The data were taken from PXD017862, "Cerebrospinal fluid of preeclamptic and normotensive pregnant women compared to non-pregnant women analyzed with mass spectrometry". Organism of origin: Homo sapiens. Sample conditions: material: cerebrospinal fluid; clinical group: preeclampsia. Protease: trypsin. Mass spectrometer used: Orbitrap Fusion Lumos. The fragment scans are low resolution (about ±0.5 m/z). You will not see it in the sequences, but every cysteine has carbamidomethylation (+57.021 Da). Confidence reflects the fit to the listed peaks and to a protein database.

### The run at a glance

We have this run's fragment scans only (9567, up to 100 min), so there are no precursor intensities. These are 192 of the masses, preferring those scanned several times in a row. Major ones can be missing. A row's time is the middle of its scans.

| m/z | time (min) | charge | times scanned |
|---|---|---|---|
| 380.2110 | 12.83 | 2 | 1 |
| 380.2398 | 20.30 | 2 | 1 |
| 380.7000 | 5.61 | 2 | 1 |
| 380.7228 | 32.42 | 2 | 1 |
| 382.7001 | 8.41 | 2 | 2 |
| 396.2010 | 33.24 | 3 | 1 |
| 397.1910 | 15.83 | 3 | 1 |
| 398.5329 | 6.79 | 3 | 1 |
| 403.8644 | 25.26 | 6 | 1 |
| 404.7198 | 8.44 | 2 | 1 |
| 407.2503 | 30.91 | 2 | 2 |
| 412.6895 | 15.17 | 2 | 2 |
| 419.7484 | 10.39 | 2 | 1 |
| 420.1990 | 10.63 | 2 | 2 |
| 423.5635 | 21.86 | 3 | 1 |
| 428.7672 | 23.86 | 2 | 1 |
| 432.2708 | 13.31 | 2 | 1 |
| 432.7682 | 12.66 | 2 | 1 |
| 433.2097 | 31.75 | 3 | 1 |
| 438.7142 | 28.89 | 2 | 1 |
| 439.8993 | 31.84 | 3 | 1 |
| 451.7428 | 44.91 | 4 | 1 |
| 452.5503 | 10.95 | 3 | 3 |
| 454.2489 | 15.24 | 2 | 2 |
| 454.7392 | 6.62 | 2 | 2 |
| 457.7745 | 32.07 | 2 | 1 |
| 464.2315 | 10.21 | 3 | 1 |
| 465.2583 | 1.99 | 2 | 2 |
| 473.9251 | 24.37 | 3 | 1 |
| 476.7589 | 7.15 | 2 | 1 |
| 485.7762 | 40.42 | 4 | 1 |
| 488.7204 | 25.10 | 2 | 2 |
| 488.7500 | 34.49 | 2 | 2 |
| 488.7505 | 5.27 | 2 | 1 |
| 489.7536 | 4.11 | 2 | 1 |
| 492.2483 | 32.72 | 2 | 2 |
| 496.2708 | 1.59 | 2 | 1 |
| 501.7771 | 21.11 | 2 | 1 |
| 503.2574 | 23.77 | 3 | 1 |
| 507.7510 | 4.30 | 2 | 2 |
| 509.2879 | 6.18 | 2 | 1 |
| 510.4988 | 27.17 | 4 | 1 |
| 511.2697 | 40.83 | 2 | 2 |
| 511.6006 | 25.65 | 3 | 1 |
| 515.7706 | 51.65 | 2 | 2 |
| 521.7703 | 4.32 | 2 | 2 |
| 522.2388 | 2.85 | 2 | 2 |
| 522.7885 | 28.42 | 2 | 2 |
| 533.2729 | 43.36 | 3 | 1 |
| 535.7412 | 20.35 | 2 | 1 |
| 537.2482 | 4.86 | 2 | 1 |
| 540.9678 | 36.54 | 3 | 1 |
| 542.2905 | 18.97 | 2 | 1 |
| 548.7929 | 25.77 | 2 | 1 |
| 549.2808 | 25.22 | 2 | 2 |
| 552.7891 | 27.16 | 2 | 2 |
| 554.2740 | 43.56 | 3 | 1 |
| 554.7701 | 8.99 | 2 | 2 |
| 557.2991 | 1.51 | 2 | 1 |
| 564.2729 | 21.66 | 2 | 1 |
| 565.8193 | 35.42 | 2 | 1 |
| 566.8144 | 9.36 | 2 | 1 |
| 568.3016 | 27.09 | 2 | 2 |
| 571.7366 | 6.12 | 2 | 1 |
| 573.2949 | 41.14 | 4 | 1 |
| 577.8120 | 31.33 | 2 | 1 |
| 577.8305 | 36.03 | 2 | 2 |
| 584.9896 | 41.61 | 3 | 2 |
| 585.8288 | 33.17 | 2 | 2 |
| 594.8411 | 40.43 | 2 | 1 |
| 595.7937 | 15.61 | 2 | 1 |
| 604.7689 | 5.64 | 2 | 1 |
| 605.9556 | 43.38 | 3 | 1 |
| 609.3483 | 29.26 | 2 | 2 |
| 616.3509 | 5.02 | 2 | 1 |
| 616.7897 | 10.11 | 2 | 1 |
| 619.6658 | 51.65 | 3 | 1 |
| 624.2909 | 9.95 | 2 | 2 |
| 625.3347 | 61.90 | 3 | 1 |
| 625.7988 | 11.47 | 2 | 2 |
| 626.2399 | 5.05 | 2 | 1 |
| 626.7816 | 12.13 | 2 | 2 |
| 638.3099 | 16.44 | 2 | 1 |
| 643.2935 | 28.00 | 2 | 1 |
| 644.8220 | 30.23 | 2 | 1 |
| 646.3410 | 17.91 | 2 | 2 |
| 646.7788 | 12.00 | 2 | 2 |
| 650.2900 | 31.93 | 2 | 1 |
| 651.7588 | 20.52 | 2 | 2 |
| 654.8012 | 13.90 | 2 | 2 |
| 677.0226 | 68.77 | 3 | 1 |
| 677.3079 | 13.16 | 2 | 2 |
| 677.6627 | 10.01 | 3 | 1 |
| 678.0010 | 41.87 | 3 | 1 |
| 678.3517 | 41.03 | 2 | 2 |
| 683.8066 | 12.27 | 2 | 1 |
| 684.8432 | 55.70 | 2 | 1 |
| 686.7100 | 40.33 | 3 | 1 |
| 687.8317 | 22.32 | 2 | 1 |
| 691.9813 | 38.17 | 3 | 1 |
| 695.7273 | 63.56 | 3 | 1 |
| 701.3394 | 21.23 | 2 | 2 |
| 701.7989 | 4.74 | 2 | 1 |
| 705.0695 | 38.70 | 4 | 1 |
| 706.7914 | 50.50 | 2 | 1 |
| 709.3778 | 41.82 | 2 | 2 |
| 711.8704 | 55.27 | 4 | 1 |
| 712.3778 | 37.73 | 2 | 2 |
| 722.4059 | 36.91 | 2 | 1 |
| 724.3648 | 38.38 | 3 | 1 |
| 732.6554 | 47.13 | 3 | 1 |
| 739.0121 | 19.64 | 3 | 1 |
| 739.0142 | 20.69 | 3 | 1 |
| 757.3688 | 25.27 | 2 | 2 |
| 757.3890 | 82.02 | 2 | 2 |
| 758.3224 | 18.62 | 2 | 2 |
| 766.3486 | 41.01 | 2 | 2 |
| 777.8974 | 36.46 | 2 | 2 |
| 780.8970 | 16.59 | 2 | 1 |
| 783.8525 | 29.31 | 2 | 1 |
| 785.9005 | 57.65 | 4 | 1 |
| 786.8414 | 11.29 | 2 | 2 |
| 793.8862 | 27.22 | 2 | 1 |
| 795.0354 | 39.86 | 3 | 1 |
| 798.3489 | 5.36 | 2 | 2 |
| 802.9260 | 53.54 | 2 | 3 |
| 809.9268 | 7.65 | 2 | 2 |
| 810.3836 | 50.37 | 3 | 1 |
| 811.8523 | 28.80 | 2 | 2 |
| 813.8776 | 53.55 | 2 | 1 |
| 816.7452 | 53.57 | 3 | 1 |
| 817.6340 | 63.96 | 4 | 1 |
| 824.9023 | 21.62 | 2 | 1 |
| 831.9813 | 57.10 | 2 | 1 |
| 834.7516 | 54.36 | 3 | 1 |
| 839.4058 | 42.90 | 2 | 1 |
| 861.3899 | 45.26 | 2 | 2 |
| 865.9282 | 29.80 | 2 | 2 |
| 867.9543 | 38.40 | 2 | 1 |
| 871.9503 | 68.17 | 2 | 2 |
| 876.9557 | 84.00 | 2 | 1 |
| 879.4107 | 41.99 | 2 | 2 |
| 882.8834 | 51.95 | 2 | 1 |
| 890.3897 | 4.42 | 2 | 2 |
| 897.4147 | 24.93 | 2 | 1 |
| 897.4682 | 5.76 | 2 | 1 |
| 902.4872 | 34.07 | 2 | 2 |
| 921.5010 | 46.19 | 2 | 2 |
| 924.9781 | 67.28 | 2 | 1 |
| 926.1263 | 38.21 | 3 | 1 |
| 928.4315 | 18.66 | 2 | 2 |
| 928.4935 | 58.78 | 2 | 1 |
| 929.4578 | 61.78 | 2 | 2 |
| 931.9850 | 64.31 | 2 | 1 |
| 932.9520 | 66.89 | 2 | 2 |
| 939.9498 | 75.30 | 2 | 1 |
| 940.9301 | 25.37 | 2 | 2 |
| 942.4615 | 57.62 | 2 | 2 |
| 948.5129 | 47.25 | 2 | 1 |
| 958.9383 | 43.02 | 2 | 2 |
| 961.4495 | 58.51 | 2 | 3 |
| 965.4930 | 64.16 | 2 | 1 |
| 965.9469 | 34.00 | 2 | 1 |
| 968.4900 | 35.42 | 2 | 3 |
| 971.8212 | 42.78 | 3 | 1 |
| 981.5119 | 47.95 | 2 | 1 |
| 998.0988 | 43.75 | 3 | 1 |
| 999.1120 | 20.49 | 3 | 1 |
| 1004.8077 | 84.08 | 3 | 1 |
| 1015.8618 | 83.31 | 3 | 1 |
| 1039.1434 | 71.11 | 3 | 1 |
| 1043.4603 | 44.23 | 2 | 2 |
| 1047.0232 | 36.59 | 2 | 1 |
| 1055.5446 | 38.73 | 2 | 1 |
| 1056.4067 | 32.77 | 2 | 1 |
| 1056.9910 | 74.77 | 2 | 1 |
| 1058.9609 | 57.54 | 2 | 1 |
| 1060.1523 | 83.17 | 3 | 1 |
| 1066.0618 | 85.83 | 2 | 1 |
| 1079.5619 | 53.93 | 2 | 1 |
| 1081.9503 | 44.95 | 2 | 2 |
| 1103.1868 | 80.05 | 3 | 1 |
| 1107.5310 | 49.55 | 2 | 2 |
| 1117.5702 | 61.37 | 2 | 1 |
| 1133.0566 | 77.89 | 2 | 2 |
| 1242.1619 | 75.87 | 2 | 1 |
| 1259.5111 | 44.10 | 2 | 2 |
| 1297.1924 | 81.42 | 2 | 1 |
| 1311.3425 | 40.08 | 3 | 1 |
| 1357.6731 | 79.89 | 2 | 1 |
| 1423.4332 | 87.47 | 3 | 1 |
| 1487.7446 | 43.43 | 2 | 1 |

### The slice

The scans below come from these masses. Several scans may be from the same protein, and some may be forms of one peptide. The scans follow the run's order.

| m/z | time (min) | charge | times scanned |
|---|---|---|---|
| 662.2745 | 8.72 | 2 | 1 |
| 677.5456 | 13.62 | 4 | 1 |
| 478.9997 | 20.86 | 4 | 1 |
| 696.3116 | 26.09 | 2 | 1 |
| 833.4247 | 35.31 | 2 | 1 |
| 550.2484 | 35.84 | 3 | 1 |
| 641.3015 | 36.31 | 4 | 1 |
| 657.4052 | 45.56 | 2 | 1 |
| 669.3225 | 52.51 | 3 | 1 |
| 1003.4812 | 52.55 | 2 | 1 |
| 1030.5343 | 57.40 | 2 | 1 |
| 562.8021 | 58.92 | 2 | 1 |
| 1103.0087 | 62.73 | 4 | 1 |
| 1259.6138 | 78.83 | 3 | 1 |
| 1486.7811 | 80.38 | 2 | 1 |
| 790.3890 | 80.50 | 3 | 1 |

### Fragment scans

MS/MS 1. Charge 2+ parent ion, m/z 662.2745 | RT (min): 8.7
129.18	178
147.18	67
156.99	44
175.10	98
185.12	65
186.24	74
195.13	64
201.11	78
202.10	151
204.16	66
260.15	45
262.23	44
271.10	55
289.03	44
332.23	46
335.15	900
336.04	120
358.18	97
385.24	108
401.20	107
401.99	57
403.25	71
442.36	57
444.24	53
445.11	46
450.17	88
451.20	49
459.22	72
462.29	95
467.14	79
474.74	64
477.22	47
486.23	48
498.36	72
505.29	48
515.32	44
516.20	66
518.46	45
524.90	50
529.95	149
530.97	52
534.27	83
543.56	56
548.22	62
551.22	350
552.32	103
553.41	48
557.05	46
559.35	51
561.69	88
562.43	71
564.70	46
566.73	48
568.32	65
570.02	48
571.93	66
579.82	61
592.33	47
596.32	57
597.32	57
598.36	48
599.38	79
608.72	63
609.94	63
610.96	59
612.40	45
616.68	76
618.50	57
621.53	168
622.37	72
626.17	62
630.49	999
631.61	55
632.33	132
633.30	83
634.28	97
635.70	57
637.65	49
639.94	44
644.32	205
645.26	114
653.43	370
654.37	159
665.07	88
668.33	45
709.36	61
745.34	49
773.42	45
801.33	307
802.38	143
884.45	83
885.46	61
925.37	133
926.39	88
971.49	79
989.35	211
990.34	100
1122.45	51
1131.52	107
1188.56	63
Peptide candidates: {"SNSSM[+15.9949]HITDCR": "almost certain, 99%"}
Peak annotations: 175.10: y1, 185.12: b2-NH3, 202.10: b2, 271.10: b3-H2O, 289.03: b3, 335.15: y2, 358.18: b4-H2O, 401.20: y6 2+, 450.17: y3, 474.74: y7 2+, 534.27: y4-NH3, 551.22: y4, 552.32: y4 iso1, 561.69: y9 2+, 653.43: parent-H2O 2+, 745.34: a7, 773.42: b7, 801.33: y6, 802.38: y6 iso1, 989.35: b9, 990.34: b9 iso1, 1122.45: y9

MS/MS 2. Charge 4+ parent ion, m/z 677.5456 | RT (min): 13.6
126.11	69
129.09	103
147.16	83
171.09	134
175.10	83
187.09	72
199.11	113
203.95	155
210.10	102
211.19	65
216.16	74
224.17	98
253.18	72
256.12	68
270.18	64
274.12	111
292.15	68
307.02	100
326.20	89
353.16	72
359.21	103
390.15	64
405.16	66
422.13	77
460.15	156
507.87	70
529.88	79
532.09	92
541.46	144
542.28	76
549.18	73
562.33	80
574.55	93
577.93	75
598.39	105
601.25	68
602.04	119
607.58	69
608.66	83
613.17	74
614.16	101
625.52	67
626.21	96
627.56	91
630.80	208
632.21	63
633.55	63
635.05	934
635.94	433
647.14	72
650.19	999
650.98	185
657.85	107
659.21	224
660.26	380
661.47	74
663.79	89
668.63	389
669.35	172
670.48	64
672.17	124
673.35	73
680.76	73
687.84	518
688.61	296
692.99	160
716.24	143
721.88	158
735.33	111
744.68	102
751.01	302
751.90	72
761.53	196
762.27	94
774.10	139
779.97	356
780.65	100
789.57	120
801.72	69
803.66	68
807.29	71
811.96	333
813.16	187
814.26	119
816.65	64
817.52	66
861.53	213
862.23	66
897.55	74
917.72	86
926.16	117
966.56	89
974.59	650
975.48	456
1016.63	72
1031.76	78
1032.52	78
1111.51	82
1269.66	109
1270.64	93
Peptide candidates: {"DGPTSSTNPEVTHDPCNYHSHAGAR": "almost certain, 99%"}
Peak annotations: 175.10: y1, 256.12: y5 2+, 270.18: b3, 353.16: b4-H2O, 598.39: y6, 650.19: y17 3+, 692.99: y12 2+, 721.88: y19 3+, 735.33: y7, 751.01: y20 3+, 761.53: y13 2+, 779.97: y21 3+, 811.96: y14 2+, 861.53: y15 2+, 926.16: y16 2+, 974.59: y17 2+, 1031.76: y18 2+, 1269.66: y11, 1270.64: y11 iso1

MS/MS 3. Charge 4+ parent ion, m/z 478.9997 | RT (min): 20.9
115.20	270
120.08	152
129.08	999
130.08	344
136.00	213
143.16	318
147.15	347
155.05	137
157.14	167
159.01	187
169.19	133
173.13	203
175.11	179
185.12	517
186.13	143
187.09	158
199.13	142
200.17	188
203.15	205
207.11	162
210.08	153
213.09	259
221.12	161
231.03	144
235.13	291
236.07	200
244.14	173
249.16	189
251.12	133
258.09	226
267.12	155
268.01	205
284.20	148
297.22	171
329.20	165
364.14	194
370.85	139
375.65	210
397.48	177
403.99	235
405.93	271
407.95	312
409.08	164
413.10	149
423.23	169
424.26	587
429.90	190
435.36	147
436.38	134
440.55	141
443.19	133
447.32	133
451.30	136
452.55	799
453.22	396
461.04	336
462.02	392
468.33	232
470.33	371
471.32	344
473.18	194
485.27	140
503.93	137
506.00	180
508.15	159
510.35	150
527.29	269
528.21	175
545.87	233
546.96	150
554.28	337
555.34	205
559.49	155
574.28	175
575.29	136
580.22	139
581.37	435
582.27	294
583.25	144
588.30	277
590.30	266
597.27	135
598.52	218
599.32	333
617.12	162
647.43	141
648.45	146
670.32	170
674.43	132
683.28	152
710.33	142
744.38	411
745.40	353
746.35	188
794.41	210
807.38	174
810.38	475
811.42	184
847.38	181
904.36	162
Peptide candidates: {"NLKEPPAGPAQPWGGTHR": "almost certain, 99%"}
Peak annotations: 159.01: Imm-W, 175.11: y1, 200.17: a2, 413.10: y3, 452.55: b9 2+, 470.33: y4, 485.27: b4, 527.29: y5, 807.38: b8, 810.38: y7, 811.42: y7 iso1, 904.36: b9

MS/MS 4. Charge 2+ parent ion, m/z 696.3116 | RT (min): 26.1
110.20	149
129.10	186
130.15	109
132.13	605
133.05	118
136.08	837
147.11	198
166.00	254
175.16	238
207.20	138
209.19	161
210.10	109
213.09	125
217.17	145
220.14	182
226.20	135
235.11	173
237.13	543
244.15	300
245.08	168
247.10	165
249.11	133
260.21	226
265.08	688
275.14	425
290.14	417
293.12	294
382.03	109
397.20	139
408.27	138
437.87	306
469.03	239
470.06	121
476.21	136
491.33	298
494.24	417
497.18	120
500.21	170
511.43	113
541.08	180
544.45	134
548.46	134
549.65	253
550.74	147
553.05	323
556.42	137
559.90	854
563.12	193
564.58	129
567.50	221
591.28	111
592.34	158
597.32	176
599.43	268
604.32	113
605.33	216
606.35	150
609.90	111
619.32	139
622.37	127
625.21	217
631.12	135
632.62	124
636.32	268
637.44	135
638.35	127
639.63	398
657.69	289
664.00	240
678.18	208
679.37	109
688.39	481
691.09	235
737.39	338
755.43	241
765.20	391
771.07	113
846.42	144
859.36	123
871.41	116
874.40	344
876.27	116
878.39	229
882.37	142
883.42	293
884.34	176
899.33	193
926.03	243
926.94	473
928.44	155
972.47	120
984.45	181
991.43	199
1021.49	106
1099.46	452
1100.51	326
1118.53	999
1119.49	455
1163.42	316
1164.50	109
Peptide candidates: {"YEDTGAYTCIAK": "almost certain, 99%"}
Peak annotations: 129.10: y1-H2O, 147.11: y1, 265.08: a2, 275.14: b2-H2O, 293.12: b2, 408.27: b3, 491.33: y4, 592.34: y5, 619.32: b6-H2O, 755.43: y6, 883.42: y8, 884.34: y8 iso1, 984.45: y9, 1099.46: y10, 1100.51: y10 iso1

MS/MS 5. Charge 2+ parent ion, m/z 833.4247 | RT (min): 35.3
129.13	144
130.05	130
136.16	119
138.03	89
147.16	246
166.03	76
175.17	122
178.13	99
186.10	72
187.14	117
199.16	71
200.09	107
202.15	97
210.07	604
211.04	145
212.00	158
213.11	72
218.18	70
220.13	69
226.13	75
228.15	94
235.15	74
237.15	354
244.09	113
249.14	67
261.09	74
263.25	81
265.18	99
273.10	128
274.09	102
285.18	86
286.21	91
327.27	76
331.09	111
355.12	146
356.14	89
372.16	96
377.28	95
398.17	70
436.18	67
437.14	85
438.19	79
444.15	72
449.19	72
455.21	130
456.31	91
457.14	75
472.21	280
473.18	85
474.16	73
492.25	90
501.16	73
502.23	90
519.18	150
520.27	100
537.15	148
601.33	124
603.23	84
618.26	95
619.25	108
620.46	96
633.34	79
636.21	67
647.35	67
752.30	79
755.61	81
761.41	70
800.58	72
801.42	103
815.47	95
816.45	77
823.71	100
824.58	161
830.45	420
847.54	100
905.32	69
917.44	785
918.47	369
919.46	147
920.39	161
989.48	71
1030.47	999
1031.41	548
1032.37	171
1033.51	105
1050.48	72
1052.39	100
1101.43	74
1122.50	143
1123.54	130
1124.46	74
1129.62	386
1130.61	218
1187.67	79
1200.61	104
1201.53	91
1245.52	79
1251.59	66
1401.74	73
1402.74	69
Peptide candidates: {"TYSNAVISPNLETTR": "almost certain, 98%"}
Peak annotations: 136.16: Imm-Y, 175.17: y1, 237.15: a2, 265.18: b2, 377.28: y3, 449.19: b4-NH3, 519.18: b5-H2O, 537.15: b5, 601.33: y5-H2O or y11 2+, 618.26: b6-H2O, 619.25: b6-NH3 or y5, 636.21: b6, 824.58: parent-H2O 2+, 830.45: y7, 917.44: y8, 918.47: y8 iso1, 1030.47: y9, 1031.41: y9 iso1, 1129.62: y10, 1130.61: y10 iso1, 1200.61: y11, 1201.53: y11 iso1, 1401.74: y13, 1402.74: y13 iso1

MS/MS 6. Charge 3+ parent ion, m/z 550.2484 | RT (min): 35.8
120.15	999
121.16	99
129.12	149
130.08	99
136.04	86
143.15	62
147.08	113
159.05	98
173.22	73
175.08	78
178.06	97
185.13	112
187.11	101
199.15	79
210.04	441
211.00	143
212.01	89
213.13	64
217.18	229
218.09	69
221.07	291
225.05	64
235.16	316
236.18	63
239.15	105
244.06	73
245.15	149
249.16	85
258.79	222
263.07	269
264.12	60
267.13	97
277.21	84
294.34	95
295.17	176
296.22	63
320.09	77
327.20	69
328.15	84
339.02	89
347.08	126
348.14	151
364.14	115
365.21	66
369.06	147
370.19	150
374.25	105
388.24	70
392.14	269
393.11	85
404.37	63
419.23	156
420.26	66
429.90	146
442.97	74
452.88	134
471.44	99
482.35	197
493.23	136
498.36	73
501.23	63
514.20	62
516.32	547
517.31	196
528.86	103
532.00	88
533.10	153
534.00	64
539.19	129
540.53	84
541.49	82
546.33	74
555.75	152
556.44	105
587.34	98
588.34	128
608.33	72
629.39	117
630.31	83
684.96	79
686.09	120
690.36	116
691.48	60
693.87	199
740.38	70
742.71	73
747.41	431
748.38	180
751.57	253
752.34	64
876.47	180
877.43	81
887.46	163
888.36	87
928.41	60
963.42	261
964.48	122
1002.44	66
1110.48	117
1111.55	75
Peptide candidates: {"M[+15.9949]GKPSAPQEAEDNMK": "highly likely, 85%"}
Peak annotations: 120.15: a1, 129.12: y1-H2O, 147.08: y1, 187.11: b2-H2O, 374.25: y3-H2O, 392.14: y3, 393.11: y3 iso1, 498.36: b10-H2O 2+, 588.34: b6, 629.39: b12 2+, 751.57: y14 2+

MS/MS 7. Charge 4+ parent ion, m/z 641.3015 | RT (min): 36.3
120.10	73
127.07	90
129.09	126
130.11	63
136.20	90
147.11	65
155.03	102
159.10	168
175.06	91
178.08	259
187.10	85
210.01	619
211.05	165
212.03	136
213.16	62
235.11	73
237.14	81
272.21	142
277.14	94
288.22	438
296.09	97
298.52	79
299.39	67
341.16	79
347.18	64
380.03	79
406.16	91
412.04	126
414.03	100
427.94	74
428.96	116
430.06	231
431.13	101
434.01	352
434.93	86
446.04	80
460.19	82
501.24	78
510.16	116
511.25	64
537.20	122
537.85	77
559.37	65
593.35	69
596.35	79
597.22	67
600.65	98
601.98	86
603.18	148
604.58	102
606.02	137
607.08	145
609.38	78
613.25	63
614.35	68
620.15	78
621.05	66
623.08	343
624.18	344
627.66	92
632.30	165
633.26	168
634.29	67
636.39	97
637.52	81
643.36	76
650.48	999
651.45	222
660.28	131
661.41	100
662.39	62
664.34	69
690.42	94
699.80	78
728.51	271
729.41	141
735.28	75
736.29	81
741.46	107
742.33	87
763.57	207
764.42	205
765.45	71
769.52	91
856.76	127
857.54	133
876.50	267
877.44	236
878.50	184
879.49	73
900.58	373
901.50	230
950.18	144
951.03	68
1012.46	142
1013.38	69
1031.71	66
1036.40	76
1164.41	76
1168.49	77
Peptide candidates: {"GPWCYVSGEAGVPEKRPCEDLR": "almost certain, 99%"}
Peak annotations: 127.07: a2, 136.20: Imm-Y, 155.03: b2, 159.10: Imm-W, 175.06: y1, 288.22: y2, 341.16: b3, 501.24: b4, 601.98: y9 2+, 623.08: b12-H2O 2+, 632.30: b12 2+, 650.48: y10 2+, 664.34: b5, 699.80: y11 2+, 728.51: y12 2+, 900.58: y16 2+, 950.18: y17 2+, 1031.71: y18 2+, 1036.40: b9, 1164.41: b11

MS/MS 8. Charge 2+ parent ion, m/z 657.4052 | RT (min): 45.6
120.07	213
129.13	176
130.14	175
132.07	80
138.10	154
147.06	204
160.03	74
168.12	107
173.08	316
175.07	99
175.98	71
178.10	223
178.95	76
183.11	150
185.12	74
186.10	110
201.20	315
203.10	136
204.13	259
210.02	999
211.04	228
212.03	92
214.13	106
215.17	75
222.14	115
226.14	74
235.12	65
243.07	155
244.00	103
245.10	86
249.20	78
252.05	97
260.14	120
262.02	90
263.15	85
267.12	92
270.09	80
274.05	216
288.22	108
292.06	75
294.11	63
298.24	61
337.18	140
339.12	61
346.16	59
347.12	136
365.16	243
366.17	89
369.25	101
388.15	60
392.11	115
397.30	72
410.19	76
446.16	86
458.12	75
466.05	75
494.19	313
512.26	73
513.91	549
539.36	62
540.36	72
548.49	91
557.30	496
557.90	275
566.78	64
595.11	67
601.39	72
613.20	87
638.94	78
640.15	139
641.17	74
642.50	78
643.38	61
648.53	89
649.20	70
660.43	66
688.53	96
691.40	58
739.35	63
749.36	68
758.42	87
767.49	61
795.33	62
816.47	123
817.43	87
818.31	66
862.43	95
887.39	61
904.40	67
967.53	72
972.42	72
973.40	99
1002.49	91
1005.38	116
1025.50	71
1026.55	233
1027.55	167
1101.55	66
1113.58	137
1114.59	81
Peptide candidates: {"SLSPIKDIISLK": "almost certain, 99%"}
Peak annotations: 147.06: y1, 173.08: a2, 183.11: b2-H2O, 201.20: b2, 243.07: y2-NH3, 260.14: y2, 270.09: b3-H2O, 288.22: b3, 347.12: y3, 513.91: y9 2+, 557.30: y10 2+, 648.53: parent-H2O 2+, 816.47: y7, 967.53: b9, 1026.55: y9, 1027.55: y9 iso1, 1113.58: y10, 1114.59: y10 iso1

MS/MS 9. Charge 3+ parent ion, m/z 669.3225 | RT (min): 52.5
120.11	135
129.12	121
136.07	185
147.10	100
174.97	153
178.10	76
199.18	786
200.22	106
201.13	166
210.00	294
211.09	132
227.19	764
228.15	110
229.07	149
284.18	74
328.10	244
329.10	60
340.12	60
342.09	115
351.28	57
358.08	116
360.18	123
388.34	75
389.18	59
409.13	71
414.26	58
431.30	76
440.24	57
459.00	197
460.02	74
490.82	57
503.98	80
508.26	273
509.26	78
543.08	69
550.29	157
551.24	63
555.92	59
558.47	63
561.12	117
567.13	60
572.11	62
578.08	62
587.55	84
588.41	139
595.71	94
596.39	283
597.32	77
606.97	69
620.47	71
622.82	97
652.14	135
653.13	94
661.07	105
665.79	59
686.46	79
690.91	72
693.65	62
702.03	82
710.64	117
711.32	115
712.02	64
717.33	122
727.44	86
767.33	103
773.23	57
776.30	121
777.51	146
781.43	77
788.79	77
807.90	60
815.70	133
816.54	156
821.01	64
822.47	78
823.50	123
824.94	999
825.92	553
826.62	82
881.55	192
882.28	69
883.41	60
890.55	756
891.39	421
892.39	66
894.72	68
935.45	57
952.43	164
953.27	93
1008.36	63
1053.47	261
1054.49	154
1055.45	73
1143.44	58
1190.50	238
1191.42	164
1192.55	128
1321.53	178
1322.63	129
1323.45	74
Peptide candidates: {"IIMPMVMHTEAEDVSFR": "almost certain, 99%"}
Peak annotations: 120.11: Imm-F, 174.97: y1, 199.18: a2, 227.19: b2, 340.12: b3-H2O, 358.08: b3, 409.13: y3, 508.26: y4, 509.26: y4 iso1, 550.29: y14 3+, 595.71: y10 2+, 711.32: y12 2+, 767.33: y13-H2O 2+, 776.30: y13 2+, 823.50: y7, 824.94: y14 2+, 881.55: y15-H2O 2+, 890.55: y15 2+, 952.43: y8, 953.27: y8 iso1, 1053.47: y9, 1190.50: y10, 1191.42: y10 iso1, 1321.53: y11, 1322.63: y11 iso1

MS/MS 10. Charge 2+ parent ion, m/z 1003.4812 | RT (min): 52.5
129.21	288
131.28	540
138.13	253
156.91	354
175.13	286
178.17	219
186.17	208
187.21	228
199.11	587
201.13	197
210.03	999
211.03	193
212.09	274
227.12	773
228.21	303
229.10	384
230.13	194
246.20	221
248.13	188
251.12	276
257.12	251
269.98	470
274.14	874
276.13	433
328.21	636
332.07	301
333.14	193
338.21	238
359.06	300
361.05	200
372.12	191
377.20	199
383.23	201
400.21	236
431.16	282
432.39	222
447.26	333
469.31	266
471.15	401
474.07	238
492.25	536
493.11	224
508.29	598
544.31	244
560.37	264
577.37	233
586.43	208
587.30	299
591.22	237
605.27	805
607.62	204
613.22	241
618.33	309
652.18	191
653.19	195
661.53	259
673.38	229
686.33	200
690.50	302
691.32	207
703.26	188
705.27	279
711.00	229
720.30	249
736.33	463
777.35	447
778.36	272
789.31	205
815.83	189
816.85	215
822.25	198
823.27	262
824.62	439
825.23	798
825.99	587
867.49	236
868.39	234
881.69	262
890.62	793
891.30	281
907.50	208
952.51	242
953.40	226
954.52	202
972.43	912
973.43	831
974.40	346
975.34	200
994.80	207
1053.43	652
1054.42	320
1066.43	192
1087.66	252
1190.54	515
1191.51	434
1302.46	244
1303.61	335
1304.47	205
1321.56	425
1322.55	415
Same neutral mass as scan 9, in a different charge state and at about the same time. The peaks in common include scan 9's y4, y7, y8, y9, y10, y11, y12 2+ and y15 2+.
Peptide candidates: {"IIMPMVMHTEAEDVSFR": "almost certain, 99%"}
Peak annotations: 175.13: y1, 199.11: a2, 227.12: b2, 508.29: y4, 586.43: b5, 711.00: y12 2+, 823.27: y7, 890.62: y15 2+, 952.51: y8, 1053.43: y9, 1190.54: y10, 1191.51: y10 iso1, 1321.56: y11, 1322.55: y11 iso1

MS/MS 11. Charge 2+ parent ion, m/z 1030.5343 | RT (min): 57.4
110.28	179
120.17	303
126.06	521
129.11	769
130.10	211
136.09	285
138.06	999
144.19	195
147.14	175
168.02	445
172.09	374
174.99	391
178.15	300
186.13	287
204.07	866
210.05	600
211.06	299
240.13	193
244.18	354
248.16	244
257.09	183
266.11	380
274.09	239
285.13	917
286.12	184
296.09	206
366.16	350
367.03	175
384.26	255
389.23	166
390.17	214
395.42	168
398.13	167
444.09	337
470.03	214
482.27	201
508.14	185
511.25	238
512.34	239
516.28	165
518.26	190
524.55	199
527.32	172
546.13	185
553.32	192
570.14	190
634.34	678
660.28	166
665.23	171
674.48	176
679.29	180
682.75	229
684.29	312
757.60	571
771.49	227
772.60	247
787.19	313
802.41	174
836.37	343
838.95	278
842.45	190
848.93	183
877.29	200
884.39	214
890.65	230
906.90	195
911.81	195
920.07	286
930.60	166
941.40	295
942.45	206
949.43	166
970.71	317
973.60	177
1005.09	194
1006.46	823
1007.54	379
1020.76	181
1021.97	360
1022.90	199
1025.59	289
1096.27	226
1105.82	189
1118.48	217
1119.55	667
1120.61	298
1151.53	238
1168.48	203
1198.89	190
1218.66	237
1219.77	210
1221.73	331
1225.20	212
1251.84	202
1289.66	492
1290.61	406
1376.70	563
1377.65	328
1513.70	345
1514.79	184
Peptide candidates: {"GNLVYHSAVLGISDLMSQR": "almost certain, 99%"}
Peak annotations: 136.09: Imm-Y, 172.09: b2, 174.99: y1, 257.09: a3, 285.13: b3, 366.16: b4-H2O, 384.26: b4, 390.17: y3, 634.34: y5, 684.29: b6, 757.60: y14 2+, 771.49: b7, 836.37: y7, 838.95: y15 2+, 842.45: b8, 941.40: b9, 942.45: b9 iso1, 949.43: y8, 1006.46: y9, 1007.54: y9 iso1, 1021.97: parent-H2O 2+, 1119.55: y10, 1120.61: y10 iso1, 1218.66: y11, 1219.77: y11 iso1, 1289.66: y12, 1290.61: y12 iso1, 1376.70: y13, 1377.65: y13 iso1, 1513.70: y14, 1514.79: y14 iso1

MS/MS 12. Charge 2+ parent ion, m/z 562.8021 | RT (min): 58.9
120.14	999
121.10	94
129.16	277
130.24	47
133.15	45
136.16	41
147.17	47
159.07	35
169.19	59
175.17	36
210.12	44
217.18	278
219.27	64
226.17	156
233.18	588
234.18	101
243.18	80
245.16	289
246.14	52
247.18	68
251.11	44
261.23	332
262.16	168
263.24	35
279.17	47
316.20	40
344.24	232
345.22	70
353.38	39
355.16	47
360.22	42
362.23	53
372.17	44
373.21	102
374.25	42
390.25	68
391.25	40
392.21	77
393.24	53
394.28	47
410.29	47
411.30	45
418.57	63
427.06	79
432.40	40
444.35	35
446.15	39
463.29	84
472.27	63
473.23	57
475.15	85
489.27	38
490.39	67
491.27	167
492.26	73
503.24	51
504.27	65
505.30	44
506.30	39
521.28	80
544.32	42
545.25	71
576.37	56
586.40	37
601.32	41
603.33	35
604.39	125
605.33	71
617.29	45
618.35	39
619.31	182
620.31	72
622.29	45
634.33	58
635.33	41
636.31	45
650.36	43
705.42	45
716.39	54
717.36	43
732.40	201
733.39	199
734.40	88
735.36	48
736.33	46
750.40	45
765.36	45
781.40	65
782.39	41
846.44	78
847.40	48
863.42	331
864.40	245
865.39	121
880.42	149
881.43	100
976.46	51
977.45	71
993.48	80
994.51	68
Peptide candidates: not identified

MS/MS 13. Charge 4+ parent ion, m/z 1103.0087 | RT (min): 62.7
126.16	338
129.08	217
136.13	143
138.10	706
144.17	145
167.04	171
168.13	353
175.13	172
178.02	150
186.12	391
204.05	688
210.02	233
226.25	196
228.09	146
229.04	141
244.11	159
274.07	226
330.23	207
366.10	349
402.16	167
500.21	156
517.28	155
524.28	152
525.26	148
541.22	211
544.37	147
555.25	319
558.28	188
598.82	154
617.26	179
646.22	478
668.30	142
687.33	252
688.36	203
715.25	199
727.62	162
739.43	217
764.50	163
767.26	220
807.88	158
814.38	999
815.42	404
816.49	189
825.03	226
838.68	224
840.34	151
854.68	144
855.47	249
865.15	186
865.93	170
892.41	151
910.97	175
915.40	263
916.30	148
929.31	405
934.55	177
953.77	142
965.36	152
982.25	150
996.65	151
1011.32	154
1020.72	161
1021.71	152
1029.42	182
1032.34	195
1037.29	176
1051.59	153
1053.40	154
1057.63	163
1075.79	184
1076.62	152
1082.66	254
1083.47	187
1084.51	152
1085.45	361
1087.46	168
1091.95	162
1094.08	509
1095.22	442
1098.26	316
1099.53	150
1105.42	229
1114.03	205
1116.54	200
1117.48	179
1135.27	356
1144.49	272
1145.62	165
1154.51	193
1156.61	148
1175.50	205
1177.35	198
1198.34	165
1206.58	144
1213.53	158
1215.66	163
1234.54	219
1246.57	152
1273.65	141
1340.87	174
Peptide candidates: {"ASLSAQEPAQEELVAEEDQDPSELNPQTEESQDPAPFLNR": "highly likely, 90%"}
Peak annotations: 175.13: y1, 244.11: a3, 402.16: y3, 541.22: b6-NH3, 558.28: b6, 646.22: y5, 687.33: b7, 767.26: b8-NH3, 814.38: y7, 815.42: y7 iso1, 855.47: b9, 929.31: y8, 965.36: b10-H2O, 1057.63: y9, 1135.27: y20 2+, 1144.49: y10, 1145.62: y10 iso1, 1273.65: y11

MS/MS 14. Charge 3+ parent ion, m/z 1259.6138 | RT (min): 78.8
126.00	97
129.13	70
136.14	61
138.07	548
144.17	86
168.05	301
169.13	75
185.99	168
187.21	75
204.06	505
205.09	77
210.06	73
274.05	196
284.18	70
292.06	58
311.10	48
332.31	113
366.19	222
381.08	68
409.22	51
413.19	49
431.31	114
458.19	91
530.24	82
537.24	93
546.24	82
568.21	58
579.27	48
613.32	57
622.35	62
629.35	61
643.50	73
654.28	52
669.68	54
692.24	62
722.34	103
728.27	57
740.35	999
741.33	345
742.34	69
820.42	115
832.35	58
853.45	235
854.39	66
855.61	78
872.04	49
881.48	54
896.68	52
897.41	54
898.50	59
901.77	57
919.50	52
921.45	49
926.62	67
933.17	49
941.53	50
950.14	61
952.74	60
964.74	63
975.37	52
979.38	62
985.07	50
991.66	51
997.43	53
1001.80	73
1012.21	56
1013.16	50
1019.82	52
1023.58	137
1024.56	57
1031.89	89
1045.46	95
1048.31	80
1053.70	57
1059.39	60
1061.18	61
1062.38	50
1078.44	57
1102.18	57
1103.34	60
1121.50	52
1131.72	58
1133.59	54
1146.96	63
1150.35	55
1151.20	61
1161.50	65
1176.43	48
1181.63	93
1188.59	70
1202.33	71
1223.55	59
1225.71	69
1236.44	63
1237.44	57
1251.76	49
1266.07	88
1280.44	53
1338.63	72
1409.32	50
Peptide candidates: {"FYFYAQTSAGSGSQITEEAVTTVDEAGILPPDVGAGK": "highly likely, 90%"}
Peak annotations: 129.13: y1-H2O, 136.14: Imm-Y, 138.07: y3 2+, 204.06: y2, 311.10: b2, 332.31: y4, 413.19: y5-H2O, 431.31: y5, 458.19: b3, 546.24: y6, 692.24: b5, 722.34: y8-H2O, 740.35: y8, 741.33: y8 iso1, 820.42: b6 or y17 2+, 853.45: y9, 854.39: y9 iso1, 921.45: b7, 1023.58: y11, 1024.56: y11 iso1, 1280.44: b12, 1338.63: y14

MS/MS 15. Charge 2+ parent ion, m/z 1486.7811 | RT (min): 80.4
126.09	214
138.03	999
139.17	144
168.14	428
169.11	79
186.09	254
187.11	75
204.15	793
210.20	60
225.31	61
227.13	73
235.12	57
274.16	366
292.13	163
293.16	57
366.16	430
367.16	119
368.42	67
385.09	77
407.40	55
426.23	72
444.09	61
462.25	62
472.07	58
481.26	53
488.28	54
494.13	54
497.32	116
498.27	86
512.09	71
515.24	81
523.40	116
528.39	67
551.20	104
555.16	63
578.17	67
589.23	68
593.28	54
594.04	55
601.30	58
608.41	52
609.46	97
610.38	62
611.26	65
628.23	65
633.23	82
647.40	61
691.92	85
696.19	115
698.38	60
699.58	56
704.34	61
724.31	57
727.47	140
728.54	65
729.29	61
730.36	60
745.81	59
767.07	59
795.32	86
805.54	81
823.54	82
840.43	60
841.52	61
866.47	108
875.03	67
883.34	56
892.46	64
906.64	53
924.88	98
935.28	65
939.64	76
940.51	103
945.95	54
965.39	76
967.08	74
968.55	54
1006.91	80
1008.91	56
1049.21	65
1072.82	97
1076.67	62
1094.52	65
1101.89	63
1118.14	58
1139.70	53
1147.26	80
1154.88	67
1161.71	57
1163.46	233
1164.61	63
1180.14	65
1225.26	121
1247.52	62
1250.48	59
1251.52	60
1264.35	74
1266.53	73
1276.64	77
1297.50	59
Peptide candidates: {"VLSTLNVLVTPELLETGVECTASNDLGK": "highly likely, 85%"}
Peak annotations: 186.09: y2-H2O, 204.15: y2, 497.32: b5-NH3, 611.26: b6-NH3, 628.23: b6, 633.23: y6, 704.34: y7, 727.47: b7, 728.54: b7 iso1, 805.54: y8, 823.54: b8-NH3, 840.43: b8, 939.64: b9, 965.39: y9, 1094.52: y10, 1250.48: y12

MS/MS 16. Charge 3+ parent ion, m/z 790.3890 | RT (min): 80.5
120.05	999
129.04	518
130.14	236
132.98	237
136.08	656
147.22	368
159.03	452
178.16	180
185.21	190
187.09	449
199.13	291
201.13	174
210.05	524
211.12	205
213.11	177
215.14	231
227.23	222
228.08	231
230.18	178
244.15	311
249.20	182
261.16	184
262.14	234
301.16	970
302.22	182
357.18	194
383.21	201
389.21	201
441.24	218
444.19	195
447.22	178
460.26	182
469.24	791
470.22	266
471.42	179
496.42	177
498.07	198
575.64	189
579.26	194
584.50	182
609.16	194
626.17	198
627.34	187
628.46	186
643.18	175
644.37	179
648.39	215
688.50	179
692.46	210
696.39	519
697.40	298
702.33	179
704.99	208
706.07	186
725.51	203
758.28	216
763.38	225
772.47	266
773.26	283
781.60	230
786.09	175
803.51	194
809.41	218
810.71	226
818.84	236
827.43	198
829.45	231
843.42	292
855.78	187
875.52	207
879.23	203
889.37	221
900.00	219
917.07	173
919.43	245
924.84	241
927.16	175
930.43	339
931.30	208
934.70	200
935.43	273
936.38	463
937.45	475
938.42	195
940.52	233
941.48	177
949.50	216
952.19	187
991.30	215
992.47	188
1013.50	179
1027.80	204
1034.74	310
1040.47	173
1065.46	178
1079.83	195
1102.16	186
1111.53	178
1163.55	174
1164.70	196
Peptide candidates: {"GEFNLMNLDYEISFGGIPAPGK": "highly likely, 90%"}
Peak annotations: 120.05: Imm-F, 129.04: y1-H2O, 136.08: Imm-Y, 147.22: y1, 159.03: a2, 187.09: b2, 301.16: y3, 469.24: y5, 470.22: y5 iso1, 696.39: y8, 697.40: y8 iso1, 843.42: y9, 919.43: b8, 930.43: y10, 931.30: y10 iso1, 1034.74: b19 2+

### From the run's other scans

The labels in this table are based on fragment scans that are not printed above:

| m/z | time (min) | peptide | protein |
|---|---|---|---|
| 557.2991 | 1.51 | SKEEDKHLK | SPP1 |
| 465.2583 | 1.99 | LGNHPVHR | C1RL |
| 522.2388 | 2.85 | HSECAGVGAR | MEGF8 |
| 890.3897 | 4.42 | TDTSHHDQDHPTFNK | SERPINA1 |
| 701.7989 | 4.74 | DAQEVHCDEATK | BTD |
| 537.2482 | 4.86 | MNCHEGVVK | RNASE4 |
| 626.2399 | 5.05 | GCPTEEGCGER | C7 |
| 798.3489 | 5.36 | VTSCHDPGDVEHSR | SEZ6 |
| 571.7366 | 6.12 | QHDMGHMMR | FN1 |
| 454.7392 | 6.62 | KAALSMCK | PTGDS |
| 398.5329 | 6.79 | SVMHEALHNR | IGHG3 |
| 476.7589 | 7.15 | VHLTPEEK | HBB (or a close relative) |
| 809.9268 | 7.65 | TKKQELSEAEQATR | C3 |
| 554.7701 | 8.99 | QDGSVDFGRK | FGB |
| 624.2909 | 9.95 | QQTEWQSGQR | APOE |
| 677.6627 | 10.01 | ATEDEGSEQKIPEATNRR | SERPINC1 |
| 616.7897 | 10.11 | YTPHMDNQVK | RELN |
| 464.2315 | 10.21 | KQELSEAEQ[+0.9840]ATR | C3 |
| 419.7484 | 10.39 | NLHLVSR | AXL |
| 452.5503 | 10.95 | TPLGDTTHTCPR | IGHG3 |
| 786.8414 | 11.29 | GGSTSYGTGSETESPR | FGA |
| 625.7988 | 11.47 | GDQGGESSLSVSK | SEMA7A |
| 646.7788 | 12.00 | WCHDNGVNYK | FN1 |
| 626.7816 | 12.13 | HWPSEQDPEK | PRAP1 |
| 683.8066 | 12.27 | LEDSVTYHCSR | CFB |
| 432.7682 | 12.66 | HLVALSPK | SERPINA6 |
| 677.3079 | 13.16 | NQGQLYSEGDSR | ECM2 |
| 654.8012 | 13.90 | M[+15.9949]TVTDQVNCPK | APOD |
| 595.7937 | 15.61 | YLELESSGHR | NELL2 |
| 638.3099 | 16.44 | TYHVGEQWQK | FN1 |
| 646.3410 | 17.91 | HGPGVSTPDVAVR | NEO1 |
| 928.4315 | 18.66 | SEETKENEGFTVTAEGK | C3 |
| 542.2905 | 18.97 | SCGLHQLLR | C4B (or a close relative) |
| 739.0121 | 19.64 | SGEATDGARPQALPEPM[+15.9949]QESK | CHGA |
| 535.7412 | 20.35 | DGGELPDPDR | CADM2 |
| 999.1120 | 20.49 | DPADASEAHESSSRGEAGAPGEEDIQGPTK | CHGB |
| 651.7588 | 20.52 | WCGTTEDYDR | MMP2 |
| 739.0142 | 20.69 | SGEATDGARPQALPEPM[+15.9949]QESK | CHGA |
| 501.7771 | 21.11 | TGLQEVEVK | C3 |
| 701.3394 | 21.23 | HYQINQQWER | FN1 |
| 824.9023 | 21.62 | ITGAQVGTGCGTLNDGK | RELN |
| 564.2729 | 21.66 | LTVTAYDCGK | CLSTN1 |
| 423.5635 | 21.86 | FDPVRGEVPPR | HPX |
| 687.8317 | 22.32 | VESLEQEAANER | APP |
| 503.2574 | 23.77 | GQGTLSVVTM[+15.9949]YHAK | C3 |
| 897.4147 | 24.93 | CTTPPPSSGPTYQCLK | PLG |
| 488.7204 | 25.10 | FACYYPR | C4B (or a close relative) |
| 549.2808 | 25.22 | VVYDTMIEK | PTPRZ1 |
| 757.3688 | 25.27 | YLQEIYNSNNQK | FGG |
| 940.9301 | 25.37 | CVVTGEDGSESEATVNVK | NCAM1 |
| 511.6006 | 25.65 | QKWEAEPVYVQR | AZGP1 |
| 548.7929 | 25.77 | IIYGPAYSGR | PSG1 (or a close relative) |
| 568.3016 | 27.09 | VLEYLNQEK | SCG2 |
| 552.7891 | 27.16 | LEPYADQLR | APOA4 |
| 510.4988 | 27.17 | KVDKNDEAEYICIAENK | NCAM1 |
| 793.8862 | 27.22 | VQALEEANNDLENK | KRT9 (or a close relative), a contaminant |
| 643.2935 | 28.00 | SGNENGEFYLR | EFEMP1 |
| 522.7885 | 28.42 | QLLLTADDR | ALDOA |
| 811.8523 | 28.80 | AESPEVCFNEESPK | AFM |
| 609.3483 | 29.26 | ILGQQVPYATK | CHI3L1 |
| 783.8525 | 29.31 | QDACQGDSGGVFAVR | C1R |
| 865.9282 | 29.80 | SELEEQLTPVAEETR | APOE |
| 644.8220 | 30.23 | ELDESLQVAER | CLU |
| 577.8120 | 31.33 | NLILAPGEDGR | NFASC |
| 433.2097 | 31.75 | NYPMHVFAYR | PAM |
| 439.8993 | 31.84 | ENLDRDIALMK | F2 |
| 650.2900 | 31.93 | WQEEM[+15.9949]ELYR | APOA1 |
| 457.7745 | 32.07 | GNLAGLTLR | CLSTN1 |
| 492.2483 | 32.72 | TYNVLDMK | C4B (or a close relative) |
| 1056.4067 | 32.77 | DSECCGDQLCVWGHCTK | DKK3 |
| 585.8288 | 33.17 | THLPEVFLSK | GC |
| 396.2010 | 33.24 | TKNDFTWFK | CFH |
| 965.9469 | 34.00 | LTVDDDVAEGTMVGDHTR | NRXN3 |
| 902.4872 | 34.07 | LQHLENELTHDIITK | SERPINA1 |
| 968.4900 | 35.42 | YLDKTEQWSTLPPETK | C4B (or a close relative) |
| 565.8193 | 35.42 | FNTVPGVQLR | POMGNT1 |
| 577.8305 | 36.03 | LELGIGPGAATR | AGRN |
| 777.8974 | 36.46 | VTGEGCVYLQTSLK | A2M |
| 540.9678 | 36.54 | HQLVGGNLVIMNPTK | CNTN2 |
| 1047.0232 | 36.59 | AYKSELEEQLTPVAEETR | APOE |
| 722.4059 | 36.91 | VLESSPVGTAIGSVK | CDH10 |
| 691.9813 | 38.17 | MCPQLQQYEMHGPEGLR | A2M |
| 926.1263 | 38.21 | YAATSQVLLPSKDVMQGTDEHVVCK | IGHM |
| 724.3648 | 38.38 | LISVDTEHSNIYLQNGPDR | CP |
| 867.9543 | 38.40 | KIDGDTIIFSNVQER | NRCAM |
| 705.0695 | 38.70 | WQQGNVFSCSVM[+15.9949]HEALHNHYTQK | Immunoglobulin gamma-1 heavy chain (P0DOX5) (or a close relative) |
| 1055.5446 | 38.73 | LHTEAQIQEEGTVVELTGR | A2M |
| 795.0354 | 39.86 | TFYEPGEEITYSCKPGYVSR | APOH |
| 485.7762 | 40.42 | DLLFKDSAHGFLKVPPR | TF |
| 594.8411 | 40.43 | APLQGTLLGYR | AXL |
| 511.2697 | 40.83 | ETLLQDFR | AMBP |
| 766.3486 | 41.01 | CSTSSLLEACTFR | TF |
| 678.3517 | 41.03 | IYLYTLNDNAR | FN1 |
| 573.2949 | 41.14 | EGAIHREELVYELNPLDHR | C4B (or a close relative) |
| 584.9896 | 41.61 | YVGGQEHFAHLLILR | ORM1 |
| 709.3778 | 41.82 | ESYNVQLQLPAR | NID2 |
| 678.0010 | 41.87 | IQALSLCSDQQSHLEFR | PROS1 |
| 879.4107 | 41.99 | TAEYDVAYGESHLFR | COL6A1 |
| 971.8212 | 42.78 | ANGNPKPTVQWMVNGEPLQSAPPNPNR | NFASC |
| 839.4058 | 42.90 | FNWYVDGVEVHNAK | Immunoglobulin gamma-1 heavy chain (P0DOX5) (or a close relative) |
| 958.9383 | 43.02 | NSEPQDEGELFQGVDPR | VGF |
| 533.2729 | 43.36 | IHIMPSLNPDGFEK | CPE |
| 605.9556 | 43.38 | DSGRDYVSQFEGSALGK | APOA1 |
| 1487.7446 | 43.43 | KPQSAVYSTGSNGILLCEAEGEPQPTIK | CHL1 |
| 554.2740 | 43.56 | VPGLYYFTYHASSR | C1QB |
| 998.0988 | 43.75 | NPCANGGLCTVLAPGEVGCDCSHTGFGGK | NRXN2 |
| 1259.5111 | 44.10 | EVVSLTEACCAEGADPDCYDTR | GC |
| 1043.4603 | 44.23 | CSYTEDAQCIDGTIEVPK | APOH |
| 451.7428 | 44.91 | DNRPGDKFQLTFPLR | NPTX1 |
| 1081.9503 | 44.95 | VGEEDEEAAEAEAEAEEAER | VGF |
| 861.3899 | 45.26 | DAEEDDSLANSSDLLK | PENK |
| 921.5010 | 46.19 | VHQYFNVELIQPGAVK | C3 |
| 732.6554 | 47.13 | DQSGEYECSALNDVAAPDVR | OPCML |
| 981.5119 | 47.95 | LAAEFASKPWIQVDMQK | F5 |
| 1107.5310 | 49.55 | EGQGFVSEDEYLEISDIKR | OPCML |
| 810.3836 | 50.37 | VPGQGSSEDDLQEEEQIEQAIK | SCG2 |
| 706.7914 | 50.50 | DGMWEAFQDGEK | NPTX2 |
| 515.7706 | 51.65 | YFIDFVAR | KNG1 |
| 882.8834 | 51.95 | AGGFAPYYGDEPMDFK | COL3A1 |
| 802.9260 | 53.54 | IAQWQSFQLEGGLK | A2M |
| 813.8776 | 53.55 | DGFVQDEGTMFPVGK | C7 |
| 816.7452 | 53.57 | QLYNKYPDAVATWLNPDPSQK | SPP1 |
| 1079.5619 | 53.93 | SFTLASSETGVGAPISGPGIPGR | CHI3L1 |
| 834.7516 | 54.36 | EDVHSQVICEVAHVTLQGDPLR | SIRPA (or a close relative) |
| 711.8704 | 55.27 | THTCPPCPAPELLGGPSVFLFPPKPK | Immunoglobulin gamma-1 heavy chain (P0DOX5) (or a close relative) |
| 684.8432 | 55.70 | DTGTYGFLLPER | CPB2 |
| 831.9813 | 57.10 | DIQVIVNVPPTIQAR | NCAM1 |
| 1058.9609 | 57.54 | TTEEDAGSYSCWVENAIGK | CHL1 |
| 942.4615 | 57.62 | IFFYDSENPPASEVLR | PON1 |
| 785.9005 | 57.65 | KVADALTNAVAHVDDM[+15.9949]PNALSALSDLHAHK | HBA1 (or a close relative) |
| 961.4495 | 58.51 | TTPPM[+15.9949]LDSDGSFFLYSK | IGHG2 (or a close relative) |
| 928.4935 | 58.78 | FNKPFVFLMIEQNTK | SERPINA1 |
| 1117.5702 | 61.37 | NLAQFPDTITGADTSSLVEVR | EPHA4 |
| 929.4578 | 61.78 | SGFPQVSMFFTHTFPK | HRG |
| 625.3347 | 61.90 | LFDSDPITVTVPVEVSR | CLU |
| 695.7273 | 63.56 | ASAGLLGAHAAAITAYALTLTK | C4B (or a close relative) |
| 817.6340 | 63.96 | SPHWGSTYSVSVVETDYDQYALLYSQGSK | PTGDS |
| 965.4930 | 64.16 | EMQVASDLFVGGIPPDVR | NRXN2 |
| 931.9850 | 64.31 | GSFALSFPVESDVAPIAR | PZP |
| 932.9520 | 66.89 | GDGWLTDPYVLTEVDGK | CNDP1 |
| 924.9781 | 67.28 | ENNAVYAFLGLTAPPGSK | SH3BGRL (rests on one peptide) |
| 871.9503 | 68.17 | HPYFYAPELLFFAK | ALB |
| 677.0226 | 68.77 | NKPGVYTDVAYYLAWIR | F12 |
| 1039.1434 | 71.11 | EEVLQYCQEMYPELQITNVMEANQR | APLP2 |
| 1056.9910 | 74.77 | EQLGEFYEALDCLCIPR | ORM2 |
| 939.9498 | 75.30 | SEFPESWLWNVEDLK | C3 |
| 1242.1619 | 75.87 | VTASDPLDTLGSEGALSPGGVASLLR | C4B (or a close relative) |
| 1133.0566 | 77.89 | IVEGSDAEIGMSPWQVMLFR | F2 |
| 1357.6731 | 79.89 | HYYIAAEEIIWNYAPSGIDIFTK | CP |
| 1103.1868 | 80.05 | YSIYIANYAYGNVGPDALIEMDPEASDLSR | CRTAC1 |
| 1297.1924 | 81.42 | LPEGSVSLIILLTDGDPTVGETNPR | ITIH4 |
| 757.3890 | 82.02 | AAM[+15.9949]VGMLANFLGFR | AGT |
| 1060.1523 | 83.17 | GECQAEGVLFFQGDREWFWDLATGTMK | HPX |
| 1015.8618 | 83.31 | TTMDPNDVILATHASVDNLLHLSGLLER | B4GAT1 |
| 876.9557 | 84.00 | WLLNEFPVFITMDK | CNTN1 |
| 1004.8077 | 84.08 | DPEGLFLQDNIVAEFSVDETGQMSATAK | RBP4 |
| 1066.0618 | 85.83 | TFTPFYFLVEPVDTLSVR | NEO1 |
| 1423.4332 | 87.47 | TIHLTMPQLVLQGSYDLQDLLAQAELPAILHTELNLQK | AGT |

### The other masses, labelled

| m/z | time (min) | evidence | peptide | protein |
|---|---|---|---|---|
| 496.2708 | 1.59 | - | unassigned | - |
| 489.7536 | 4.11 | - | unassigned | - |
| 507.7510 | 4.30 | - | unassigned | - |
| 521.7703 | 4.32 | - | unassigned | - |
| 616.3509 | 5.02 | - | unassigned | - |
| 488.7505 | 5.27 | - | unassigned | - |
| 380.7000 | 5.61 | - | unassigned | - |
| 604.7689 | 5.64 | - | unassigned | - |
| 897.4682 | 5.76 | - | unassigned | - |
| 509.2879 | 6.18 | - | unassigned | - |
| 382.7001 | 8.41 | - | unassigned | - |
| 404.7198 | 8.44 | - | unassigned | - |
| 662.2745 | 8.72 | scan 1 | SNSSM[+15.9949]HITDCR | RNASE1 |
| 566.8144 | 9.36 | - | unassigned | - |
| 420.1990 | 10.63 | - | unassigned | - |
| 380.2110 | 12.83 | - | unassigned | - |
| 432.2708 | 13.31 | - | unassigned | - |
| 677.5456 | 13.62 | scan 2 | DGPTSSTNPEVTHDPCNYHSHAGAR | RGMB |
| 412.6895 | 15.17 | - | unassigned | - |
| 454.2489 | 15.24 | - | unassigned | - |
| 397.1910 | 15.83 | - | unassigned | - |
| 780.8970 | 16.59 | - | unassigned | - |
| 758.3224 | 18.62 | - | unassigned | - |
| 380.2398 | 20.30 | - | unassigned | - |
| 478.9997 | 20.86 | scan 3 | NLKEPPAGPAQPWGGTHR | FSTL4 |
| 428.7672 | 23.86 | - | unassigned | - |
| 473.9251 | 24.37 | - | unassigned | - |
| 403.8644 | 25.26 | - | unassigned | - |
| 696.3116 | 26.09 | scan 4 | YEDTGAYTCIAK | FSTL4 (or a close relative) |
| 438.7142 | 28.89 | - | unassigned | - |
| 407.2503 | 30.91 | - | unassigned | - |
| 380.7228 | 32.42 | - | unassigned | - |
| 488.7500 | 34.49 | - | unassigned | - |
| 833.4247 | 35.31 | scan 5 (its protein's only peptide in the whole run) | TYSNAVISPNLETTR | KIAA0319 (rests on one peptide) |
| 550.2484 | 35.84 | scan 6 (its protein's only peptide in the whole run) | M[+15.9949]GKPSAPQEAEDNMK | LEMD2 (rests on one peptide) |
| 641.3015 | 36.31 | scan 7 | GPWCYVSGEAGVPEKRPCEDLR | PIK3IP1 |
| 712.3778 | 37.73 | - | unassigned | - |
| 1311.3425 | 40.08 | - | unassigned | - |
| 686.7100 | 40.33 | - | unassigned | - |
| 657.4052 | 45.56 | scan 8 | SLSPIKDIISLK | CNTNAP4 |
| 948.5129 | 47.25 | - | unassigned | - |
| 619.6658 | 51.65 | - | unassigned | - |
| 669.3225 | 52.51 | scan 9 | IIMPMVMHTEAEDVSFR | NRXN3 |
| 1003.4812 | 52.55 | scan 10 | IIMPMVMHTEAEDVSFR | NRXN3 |
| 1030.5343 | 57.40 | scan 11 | GNLVYHSAVLGISDLMSQR | RGMB |
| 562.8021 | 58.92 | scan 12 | unassigned | - |
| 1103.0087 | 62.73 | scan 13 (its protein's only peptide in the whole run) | ASLSAQEPAQEELVAEEDQDPSELNPQTEESQDPAPFLNR | TNFSF12 (rests on one peptide) |
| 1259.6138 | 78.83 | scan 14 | FYFYAQTSAGSGSQITEEAVTTVDEAGILPPDVGAGK | NRCAM |
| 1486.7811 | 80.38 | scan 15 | VLSTLNVLVTPELLETGVECTASNDLGK | MCAM |
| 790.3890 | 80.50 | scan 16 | GEFNLMNLDYEISFGGIPAPGK | CNTNAP4 |

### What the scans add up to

- Scans 2 and 11: 2 peptides of Repulsive guidance molecule B (RGMB, Q6NW40). These scans cover residues 101-119 and 124-148 of its 437 residues.
- Scans 3 and 4: 2 peptides of Follistatin-related protein 4 (FSTL4, Q6MZW2). These scans cover residues 405-416 and 776-793 of its 842 residues. 1 of the peptides could also come from a close relative.
- Scans 8 and 16: 2 peptides of Contactin-associated protein-like 4 (CNTNAP4, Q9C0A0). These scans cover residues 200-211 and 299-320 of its 1308 residues.